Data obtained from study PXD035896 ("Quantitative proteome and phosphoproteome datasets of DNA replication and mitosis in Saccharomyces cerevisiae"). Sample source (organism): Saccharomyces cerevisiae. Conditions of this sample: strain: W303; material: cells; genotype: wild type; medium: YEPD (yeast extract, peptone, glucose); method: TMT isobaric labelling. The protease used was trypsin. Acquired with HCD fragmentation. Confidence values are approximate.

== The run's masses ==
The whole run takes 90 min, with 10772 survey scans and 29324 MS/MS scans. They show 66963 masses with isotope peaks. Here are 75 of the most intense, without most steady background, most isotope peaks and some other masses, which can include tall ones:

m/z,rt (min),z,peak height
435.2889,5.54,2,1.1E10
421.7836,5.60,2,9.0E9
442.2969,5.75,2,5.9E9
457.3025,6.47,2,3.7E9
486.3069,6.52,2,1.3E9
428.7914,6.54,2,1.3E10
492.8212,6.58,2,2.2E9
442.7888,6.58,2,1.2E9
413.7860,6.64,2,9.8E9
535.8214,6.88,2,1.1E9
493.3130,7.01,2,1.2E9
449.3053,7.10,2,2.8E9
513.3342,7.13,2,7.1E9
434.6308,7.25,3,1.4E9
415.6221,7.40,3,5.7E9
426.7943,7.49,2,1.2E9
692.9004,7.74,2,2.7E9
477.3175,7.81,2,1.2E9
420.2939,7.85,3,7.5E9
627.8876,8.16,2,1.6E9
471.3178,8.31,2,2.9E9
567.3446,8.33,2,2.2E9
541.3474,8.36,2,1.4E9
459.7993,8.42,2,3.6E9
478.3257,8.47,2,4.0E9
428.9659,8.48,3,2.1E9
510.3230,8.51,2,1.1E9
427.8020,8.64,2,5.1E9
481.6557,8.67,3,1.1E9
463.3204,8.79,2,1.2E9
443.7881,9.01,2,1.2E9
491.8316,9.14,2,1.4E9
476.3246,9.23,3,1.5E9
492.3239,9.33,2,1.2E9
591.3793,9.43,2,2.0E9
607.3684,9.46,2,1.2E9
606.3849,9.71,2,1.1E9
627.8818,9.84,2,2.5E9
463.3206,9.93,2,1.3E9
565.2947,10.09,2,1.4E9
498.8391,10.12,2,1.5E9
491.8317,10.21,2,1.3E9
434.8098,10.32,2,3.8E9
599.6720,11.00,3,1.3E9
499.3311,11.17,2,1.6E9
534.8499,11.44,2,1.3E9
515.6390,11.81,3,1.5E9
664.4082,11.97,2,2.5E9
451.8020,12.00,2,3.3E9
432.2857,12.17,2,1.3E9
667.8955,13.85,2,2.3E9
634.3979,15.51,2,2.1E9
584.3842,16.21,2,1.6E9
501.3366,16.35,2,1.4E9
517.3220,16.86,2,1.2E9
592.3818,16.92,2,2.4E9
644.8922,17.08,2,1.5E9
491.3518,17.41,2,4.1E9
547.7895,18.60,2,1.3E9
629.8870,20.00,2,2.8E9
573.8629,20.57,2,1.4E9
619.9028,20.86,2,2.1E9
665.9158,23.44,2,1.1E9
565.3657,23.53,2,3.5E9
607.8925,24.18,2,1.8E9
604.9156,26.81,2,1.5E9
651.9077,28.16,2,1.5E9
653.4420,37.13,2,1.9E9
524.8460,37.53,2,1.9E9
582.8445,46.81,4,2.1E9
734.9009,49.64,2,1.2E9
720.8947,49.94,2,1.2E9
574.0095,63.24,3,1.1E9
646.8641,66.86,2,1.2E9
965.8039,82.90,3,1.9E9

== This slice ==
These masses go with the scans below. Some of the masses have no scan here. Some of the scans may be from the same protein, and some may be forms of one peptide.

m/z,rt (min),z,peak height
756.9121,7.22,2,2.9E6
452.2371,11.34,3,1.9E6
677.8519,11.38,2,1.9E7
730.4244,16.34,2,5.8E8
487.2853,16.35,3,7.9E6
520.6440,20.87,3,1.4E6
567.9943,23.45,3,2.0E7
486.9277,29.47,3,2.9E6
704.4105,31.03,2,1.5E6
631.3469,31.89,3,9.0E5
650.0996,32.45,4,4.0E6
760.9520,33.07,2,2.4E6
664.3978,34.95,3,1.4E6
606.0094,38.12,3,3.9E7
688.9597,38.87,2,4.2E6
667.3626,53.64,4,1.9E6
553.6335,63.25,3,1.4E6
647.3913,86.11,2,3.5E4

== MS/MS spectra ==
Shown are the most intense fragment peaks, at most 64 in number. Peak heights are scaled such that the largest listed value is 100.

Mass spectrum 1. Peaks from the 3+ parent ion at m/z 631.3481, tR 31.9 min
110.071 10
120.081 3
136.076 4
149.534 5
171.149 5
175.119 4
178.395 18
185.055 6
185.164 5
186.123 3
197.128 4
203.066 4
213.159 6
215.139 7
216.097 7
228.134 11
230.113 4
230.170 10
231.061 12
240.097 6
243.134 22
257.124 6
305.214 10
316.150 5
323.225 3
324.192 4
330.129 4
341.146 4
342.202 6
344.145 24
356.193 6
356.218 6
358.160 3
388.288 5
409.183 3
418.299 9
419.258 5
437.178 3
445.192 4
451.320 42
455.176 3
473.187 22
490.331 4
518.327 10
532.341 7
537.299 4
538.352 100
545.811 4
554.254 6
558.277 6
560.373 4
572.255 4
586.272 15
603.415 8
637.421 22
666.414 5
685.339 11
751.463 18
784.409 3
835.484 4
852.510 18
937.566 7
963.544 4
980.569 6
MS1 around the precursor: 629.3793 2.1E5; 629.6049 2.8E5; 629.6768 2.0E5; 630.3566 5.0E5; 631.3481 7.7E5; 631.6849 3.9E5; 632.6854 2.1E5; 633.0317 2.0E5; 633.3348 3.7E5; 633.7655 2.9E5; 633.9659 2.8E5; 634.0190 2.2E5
Hits:
* DDIELVVQQTNVSK(tmtpro) (99%)
Interpreted peaks:
185.164,int. LV-CO
203.066,a2
213.159,int. LV
215.139,int. IE-CO
216.097,int. TN
228.134,int. VQ
230.113,int. QT
231.061,b2
243.134,int. IE
257.124,int. QQ
305.214,tag ion
316.150,a3
324.192,int. ELV-H2O
342.202,int. ELV
344.145,b3
356.193,int. VQQ
356.218,int. IEL
358.160,int. DIE
445.192,a4
451.320,y1
455.176,b4-H2O
473.187,b4
538.352,y2
545.811,y7-H2O²⁺
558.277,a5
586.272,b5
637.421,y3
685.339,b6
751.463,y4
784.409,b7
835.484,y5-NH3
852.510,y5
963.544,y6-NH3
980.569,y6

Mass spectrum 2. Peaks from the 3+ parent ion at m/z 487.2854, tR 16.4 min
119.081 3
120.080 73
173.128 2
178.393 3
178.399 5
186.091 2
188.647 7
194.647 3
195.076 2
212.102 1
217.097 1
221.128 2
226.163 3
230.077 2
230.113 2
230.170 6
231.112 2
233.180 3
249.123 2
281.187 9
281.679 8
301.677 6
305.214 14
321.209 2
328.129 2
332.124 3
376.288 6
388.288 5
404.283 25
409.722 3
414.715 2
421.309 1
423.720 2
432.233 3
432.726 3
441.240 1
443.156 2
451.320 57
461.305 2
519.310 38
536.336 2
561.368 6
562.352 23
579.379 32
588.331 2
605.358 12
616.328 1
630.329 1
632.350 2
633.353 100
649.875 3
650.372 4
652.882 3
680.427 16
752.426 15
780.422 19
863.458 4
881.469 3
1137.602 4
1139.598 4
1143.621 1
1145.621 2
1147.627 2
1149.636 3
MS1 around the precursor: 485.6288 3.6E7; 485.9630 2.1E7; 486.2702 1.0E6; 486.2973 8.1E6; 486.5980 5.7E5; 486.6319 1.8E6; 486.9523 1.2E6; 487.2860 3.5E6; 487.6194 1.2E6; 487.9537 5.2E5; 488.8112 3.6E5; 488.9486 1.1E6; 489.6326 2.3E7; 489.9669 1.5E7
Hits:
* (tmtpro)-VDNFTQK(tmtpro) (98%)
Interpreted peaks:
120.080,immonium F
212.102,int. TQ-H2O
221.128,int. FT-CO
226.163,y1²⁺
230.077,int. DN
230.113,int. TQ
231.112,int. FT-H2O
249.123,int. FT
281.679,y2-NH3²⁺
305.214,tag ion
376.288,a1
404.283,b1
451.320,y1
519.310,b2
561.368,y2-H2O
562.352,y2-NH3
579.379,y2
605.358,a3
616.328,b3-NH3
633.353,b3
680.427,y3
752.426,a4
780.422,b4
863.458,b5-H2O
881.469,b5

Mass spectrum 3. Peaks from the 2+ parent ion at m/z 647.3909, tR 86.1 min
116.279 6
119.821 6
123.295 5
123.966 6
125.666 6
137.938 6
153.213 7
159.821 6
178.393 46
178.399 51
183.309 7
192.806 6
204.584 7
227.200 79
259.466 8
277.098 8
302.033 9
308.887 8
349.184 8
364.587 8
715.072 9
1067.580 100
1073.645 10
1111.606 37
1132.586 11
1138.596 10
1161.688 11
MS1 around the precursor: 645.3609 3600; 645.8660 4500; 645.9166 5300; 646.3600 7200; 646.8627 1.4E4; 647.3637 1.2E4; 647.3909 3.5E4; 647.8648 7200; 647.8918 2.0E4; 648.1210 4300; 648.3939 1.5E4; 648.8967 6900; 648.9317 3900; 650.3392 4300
Hits: no reliable match

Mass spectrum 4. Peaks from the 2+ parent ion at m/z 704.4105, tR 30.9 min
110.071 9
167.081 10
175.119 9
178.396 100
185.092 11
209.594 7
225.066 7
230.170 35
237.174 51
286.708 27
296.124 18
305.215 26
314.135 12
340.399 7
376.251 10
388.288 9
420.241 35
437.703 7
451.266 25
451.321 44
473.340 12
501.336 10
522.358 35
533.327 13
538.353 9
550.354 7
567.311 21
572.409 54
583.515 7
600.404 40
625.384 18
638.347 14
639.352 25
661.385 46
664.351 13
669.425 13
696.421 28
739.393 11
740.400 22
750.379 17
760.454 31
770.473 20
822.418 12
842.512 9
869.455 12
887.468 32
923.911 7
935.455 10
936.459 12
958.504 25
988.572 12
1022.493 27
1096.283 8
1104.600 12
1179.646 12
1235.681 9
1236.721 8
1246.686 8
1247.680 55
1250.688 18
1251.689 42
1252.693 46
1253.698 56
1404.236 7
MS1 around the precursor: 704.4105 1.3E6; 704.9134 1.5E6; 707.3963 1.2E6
Hits:
* (tmtpro)-DFATFAK(tmtpro) (90%)
Interpreted peaks:
305.215,tag ion
420.241,b1
451.321,y1
522.358,y2
567.311,b2
638.347,b3
669.425,y3
739.393,b4
770.473,y4
988.572,y6

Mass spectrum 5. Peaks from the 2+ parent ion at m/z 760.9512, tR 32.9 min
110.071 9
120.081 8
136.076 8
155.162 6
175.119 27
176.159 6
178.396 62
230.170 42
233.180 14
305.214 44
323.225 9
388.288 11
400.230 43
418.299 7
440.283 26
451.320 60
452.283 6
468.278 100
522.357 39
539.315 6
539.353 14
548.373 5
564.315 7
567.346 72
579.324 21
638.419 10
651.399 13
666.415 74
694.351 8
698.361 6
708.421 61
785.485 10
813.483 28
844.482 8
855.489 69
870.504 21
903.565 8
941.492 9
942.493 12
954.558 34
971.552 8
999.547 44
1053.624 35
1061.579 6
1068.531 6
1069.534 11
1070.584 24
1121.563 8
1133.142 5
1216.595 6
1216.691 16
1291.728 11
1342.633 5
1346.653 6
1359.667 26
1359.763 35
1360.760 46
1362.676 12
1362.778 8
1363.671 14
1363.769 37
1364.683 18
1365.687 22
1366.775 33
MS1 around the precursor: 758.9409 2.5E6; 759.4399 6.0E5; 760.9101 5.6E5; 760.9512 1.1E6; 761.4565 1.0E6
Hits:
* (tmtpro)-YVVFGEAK(tmtpro) (99%)
Interpreted peaks:
120.081,immonium F
136.076,immonium Y
305.214,tag ion
440.283,a1
451.320,y1
468.278,b1
522.357,y2
539.353,a2
567.346,b2
638.419,a3
651.399,y3
666.415,b3
708.421,y4
785.485,a4
813.483,b4
855.489,y5
870.504,b5
954.558,y6
971.552,a6
999.547,b6
1053.624,y7
1070.584,b7

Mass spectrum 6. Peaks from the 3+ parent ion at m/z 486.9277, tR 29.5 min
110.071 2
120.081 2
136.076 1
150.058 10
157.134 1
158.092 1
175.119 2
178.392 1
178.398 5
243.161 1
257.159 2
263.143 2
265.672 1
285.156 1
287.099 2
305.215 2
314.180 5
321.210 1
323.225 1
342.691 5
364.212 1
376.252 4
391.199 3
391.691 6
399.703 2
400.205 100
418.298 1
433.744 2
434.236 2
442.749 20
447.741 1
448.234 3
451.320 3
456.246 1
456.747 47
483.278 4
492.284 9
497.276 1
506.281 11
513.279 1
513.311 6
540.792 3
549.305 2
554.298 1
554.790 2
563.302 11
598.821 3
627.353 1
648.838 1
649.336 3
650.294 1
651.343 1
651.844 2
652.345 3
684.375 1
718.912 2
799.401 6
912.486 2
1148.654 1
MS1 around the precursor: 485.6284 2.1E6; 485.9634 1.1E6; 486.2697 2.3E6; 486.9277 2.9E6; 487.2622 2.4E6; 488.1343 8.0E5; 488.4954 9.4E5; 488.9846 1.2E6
Hits:
* (tmtpro)-AHNGDLVNAIM (99%)
Interpreted peaks:
110.071,immonium H
150.058,y1
257.159,b2²⁺
263.143,y2
285.156,int. VNA
287.099,int. NGD
305.215,tag ion
314.180,b3²⁺
342.691,b4²⁺
376.252,b1
391.199,b5-H2O²⁺
391.691,b5-NH3²⁺
400.205,b5²⁺
447.741,b6-H2O²⁺
448.234,b6-NH3²⁺
456.747,b6²⁺
497.276,b7-H2O²⁺
506.281,b7²⁺
513.311,b2
554.298,b8-H2O²⁺
554.790,b8-NH3²⁺
563.302,b8²⁺
598.821,b9²⁺
627.353,b3
684.375,b4
799.401,b5
912.486,b6

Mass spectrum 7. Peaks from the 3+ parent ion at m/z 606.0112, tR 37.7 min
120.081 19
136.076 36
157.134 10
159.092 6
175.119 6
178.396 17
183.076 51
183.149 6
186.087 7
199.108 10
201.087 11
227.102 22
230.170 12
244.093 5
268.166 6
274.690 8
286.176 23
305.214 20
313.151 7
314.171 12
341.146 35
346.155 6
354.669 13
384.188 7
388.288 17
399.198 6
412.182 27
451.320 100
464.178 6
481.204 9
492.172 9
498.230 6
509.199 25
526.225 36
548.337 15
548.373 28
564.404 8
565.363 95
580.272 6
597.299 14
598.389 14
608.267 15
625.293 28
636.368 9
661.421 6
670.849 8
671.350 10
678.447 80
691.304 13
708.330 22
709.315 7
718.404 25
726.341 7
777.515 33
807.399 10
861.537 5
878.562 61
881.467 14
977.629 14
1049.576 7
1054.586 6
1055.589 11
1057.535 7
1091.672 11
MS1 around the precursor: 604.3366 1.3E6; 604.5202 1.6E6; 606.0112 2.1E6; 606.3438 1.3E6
Hits:
* (ac)-SAIPENANVTVLNK(tmtpro) (99%)
Interpreted peaks:
183.076,b2-H2O
186.087,int. NA
199.108,int. PE-CO
201.087,b2
227.102,int. PE
244.093,int. EN
286.176,a3
305.214,tag ion
314.171,b3
341.146,int. PEN
399.198,int. NANV
412.182,int. PENA
451.320,y1
526.225,int. PENAN
548.337,y2-NH3
565.363,y2
625.293,int. PENANV
661.421,y3-NH3
678.447,y3
777.515,y4
861.537,y5-NH3
878.562,y5
977.629,y6
1091.672,y7

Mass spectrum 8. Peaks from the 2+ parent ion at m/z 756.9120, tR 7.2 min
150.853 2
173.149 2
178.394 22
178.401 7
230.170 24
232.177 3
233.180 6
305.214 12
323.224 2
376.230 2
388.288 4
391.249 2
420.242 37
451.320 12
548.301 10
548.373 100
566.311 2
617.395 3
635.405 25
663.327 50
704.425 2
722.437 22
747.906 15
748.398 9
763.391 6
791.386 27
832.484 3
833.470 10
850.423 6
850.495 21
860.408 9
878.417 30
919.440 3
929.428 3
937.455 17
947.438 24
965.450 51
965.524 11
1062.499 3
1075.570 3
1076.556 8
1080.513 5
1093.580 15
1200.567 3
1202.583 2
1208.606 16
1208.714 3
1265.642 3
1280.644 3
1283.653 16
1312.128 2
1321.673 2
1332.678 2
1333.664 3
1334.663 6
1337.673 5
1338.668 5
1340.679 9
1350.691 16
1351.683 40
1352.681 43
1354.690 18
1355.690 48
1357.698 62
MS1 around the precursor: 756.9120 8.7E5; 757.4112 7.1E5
Hits:
* (tmtpro)-DQDQSSPK(tmtpro) (99%)
Interpreted peaks:
305.214,tag ion
420.242,b1
451.320,y1
548.301,b2
548.373,y2
617.395,y3-H2O
635.405,y3
663.327,b3
704.425,y4-H2O
722.437,y4
747.906,precursor-H2O²⁺
748.398,precursor-NH3²⁺
763.391,a4
791.386,b4
832.484,y5-H2O
833.470,y5-NH3
850.423,a5
850.495,y5
860.408,b5-H2O
878.417,b5
937.455,a6
947.438,b6-H2O
965.450,b6
965.524,y6
1062.499,b7
1075.570,y7-H2O
1076.556,y7-NH3
1093.580,y7

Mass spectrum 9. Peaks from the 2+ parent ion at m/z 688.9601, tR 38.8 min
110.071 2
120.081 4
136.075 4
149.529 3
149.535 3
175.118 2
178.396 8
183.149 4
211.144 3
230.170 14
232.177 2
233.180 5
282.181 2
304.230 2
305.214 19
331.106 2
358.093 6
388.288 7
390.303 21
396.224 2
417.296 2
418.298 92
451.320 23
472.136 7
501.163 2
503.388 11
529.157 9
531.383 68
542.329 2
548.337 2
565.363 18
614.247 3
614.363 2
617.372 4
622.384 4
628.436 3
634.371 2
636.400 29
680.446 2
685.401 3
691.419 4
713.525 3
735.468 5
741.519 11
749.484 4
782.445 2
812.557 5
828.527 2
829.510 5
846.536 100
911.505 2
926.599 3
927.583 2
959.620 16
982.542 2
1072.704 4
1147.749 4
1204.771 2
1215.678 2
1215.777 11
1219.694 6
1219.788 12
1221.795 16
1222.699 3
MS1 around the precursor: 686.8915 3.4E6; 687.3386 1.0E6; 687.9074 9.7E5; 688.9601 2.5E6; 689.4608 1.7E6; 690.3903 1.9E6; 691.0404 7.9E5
Hits:
* (tmtpro)-LIPIANK(tmtpro) (99%)
Interpreted peaks:
183.149,int. IP-CO
211.144,int. IP
282.181,int. PIA
305.214,tag ion
390.303,a1
396.224,int. PIAN
418.298,b1
451.320,y1
503.388,a2
531.383,b2
548.337,y2-NH3
565.363,y2
628.436,b3
636.400,y3
680.446,precursor-NH3²⁺
713.525,a4
741.519,b4
749.484,y4
812.557,b5
829.510,y5-NH3
846.536,y5
926.599,b6
959.620,y6

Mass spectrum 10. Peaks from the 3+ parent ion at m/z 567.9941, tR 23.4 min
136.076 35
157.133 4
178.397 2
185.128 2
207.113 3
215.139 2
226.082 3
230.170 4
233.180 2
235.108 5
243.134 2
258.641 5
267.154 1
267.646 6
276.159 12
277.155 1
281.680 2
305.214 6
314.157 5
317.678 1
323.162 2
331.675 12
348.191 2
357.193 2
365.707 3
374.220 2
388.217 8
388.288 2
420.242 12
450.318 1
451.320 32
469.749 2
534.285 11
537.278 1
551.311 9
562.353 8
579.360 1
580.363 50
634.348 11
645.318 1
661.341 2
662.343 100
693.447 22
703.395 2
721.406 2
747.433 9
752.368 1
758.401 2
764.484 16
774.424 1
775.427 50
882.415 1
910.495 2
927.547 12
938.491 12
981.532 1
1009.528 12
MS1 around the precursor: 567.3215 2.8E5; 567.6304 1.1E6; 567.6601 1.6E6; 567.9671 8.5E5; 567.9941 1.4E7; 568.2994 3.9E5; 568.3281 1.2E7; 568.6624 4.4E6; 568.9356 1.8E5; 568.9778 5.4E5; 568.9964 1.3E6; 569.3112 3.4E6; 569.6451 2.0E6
Hits:
* (tmtpro)-DNQIYAIEK(tmtpro) (99%)
Interpreted peaks:
136.076,immonium Y
157.133,int. AI-CO
185.128,int. AI
207.113,int. YA-CO
215.139,int. IE-CO
235.108,int. YA
243.134,int. IE
277.155,int. IY
281.680,y2-H2O²⁺
305.214,tag ion
348.191,int. IYA
420.242,b1
451.320,y1
534.285,b2
562.353,y2-H2O
580.363,y2
634.348,a3
645.318,b3-NH3
662.343,b3
693.447,y3
747.433,a4
758.401,b4-NH3
764.484,y4
775.427,b4
910.495,a5
927.547,y5
938.491,b5
981.532,a6
1009.528,b6

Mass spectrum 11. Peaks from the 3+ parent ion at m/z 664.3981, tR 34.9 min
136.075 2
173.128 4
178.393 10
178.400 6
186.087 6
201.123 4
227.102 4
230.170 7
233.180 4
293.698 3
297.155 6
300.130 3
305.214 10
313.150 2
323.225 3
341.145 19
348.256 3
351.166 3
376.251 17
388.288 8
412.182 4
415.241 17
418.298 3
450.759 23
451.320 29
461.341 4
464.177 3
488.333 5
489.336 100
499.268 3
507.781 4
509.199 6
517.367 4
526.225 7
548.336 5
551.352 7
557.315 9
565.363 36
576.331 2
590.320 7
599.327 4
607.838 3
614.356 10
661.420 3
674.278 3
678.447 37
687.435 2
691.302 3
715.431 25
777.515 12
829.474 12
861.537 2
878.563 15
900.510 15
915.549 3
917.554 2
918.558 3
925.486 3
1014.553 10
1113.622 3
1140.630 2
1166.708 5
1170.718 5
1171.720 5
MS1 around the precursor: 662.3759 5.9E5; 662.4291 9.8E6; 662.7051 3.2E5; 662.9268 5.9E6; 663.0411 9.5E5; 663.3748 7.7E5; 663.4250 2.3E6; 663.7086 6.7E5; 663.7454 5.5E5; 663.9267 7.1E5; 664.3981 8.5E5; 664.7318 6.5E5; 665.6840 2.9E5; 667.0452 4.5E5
Against scan 7, this peptide measures about 175.16 Da heavier. Shared peaks include scan 7's y1, y2, y3, y4 and y5. Moved by the same mass: that scan's b2 to 376.251 (b1 here), b3 to 489.336 (b2 here).
Hits:
* (tmtpro)-AIPENANVTVLNK(tmtpro) (99%)
Interpreted peaks:
173.128,int. VT-CO
186.087,int. NA
201.123,int. VT
227.102,int. PE
300.130,int. NAN
305.214,tag ion
341.145,int. PEN
348.256,a1
376.251,b1
412.182,int. PENA
451.320,y1
461.341,a2
489.336,b2
526.225,int. PENAN
548.336,y2-NH3
565.363,y2
661.420,y3-NH3
678.447,y3
687.435,a4
715.431,b4
777.515,y4
829.474,b5
861.537,y5-NH3
878.563,y5
900.510,b6
1014.553,b7
1113.622,b8

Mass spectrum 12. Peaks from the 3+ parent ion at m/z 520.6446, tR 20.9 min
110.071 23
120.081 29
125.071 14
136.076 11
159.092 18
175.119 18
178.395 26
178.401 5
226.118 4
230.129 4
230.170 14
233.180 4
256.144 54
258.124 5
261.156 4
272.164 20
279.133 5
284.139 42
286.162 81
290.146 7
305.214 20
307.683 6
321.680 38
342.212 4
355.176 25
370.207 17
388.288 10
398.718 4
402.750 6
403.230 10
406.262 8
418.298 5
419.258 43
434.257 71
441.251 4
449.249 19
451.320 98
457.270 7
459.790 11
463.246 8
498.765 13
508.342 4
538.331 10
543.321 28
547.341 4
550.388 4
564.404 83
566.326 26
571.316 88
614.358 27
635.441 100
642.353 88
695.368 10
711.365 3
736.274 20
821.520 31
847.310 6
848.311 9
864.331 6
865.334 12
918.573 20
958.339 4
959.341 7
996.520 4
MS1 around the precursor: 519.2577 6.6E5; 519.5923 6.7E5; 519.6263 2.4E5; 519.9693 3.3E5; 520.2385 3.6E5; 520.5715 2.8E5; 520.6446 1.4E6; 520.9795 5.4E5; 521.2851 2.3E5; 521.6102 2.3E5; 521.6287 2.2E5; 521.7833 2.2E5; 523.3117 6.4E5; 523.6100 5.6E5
Hits:
* (tmtpro)-EHAPWALK(tmtpro) (99%)
Interpreted peaks:
110.071,immonium H
159.092,immonium W
230.129,int. WA-CO
256.144,int. PW-CO
258.124,int. WA
284.139,int. PW
286.162,b2²⁺
305.214,tag ion
321.680,b3²⁺
355.176,int. APW
370.207,b4²⁺
402.750,y4-NH3²⁺
406.262,a1
434.257,b1
451.320,y1
459.790,y5²⁺
463.246,b5²⁺
498.765,b6²⁺
543.321,a2
564.404,y2
571.316,b2
614.358,a3
635.441,y3
642.353,b3
821.520,y4
918.573,y5
996.520,b6

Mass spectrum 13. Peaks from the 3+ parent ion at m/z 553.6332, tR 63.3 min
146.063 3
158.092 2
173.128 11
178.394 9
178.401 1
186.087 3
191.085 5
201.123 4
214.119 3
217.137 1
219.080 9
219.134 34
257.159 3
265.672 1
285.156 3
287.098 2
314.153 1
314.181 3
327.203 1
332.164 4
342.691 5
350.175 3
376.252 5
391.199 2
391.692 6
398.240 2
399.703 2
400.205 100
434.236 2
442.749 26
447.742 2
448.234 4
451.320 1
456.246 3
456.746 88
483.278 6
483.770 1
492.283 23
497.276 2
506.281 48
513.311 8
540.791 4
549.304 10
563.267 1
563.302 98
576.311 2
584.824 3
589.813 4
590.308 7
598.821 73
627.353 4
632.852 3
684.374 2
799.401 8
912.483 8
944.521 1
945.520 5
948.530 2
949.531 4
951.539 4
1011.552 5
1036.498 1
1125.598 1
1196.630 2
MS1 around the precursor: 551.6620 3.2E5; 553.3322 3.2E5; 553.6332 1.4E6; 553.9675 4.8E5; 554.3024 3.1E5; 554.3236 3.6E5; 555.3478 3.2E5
Relative to scan 6, this peptide measures about 200.12 Da heavier. The peaks in common include scan 6's b4²⁺, b5, b5²⁺, b6, b6²⁺, b7²⁺, b8²⁺ and b9²⁺. Shifted by that mass: scan 6's y1 to 350.175 (y3 here).
Hits:
* (tmtpro)-AHNGDLVNAIMSL (99%)
Interpreted peaks:
158.092,int. NA-CO
186.087,int. NA
191.085,int. MS-CO
201.123,y2-H2O
214.119,int. VN
219.080,int. MS
219.134,y2
257.159,b2²⁺
285.156,int. VNA
287.098,int. NGD
314.181,b3²⁺
327.203,int. LVN
332.164,y3-H2O
342.691,b4²⁺
350.175,y3
376.252,b1
391.199,b5-H2O²⁺
391.692,b5-NH3²⁺
398.240,int. LVNA
400.205,b5²⁺
447.742,b6-H2O²⁺
448.234,b6-NH3²⁺
456.746,b6²⁺
497.276,b7-H2O²⁺
506.281,b7²⁺
513.311,b2
563.302,b8²⁺
589.813,b9-H2O²⁺
590.308,b9-NH3²⁺
598.821,b9²⁺
627.353,b3
684.374,b4
799.401,b5
912.483,b6
1011.552,b7
1125.598,b8
1196.630,b9

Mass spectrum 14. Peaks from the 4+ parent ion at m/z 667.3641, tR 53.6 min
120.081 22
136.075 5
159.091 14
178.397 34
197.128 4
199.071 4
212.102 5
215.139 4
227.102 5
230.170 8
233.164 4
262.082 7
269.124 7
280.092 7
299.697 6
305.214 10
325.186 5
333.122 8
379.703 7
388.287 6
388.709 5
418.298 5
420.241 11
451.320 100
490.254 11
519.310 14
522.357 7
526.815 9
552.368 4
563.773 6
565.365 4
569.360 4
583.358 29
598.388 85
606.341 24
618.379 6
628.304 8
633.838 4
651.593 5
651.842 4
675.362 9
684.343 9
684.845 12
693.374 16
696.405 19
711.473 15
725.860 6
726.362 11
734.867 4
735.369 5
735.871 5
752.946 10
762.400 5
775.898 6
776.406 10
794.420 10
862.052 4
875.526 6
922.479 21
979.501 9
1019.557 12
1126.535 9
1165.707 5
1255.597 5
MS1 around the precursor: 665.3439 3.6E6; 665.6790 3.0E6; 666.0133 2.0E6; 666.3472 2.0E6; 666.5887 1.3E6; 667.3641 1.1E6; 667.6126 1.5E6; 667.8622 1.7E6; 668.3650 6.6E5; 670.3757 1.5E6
Hits:
* (tmtpro)-DVSSTQGM(ox)QLTVATSELFK(tmtpro) (99%)
Interpreted peaks:
120.081,immonium F
197.128,int. LT-H2O
215.139,int. LT
299.697,y2²⁺
305.214,tag ion
333.122,int. QGM(ox)
420.241,b1
451.320,y1
519.310,b2
598.388,y2
606.341,b3
675.362,b4-H2O
693.374,b4
711.473,y3
776.406,b5-H2O
794.420,b5
922.479,b6
979.501,b7
1126.535,b8

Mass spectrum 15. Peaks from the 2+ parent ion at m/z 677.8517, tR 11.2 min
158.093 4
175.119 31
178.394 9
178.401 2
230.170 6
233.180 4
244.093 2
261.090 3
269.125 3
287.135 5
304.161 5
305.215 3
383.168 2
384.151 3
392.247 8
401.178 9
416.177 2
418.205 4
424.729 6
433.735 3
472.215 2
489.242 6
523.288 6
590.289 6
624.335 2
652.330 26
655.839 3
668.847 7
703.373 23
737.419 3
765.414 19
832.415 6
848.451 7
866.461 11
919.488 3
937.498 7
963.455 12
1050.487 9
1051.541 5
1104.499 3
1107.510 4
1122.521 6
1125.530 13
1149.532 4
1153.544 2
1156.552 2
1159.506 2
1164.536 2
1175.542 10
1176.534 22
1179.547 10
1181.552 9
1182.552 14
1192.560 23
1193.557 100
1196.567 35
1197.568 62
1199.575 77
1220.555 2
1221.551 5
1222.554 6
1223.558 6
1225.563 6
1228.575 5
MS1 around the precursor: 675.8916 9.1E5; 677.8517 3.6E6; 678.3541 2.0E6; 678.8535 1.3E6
Hits:
* (tmtpro)-SMELTANER (99%)
Interpreted peaks:
158.093,y1-NH3
175.119,y1
287.135,y2-NH3
304.161,y2
305.215,tag ion
392.247,b1
401.178,y3-NH3
416.177,int. TANE
418.205,y3
472.215,y4-NH3
489.242,y4
523.288,b2
590.289,y5
624.335,a3
652.330,b3
668.847,precursor-H2O²⁺
703.373,y6
737.419,a4
765.414,b4
832.415,y7
848.451,b5-H2O
866.461,b5
919.488,b6-H2O
937.498,b6
963.455,y8
1051.541,b7

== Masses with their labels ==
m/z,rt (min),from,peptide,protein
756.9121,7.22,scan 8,(tmtpro)-DQDQSSPK(tmtpro),LEU1
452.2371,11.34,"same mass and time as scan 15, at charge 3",(tmtpro)-SMELTANER,PIL1
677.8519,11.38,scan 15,(tmtpro)-SMELTANER,PIL1
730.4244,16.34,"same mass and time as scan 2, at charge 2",(tmtpro)-VDNFTQK(tmtpro),EGD2
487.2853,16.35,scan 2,(tmtpro)-VDNFTQK(tmtpro),EGD2
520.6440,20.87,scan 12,(tmtpro)-EHAPWALK(tmtpro),LEU1
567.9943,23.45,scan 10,(tmtpro)-DNQIYAIEK(tmtpro),EGD2
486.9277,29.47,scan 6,(tmtpro)-AHNGDLVNAIM,EGD2
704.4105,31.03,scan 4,(tmtpro)-DFATFAK(tmtpro),MVD1
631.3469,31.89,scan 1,DDIELVVQQTNVSK(tmtpro),EGD2
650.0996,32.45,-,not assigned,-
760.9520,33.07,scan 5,(tmtpro)-YVVFGEAK(tmtpro),EGD2
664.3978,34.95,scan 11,(tmtpro)-AIPENANVTVLNK(tmtpro),EGD2
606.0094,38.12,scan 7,(ac)-SAIPENANVTVLNK(tmtpro),EGD2
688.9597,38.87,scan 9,(tmtpro)-LIPIANK(tmtpro),LEU1
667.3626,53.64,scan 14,(tmtpro)-DVSSTQGM(ox)QLTVATSELFK(tmtpro),MVD1
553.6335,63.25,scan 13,(tmtpro)-AHNGDLVNAIMSL,EGD2
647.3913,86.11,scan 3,not assigned,-

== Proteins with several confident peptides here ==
- Scans 1, 2, 5, 6, 7, 10, 11 and 13: 8 peptides of Nascent polypeptide-associated complex subunit alpha (EGD2, P38879). These scans cover residues 2-15, 44-52, 63-77, 138-151 and 160-172 of its 174 residues.
- Scans 4 and 14: 2 peptides of Diphosphomevalonate decarboxylase (MVD1, P32377). These scans cover residues 205-223 and 245-251 of its 396 residues.
- Scans 8, 9 and 12: 3 peptides of 3-isopropylmalate dehydratase (LEU1, P07264). These scans cover residues 483-490, 632-639 and 678-684 of its 779 residues.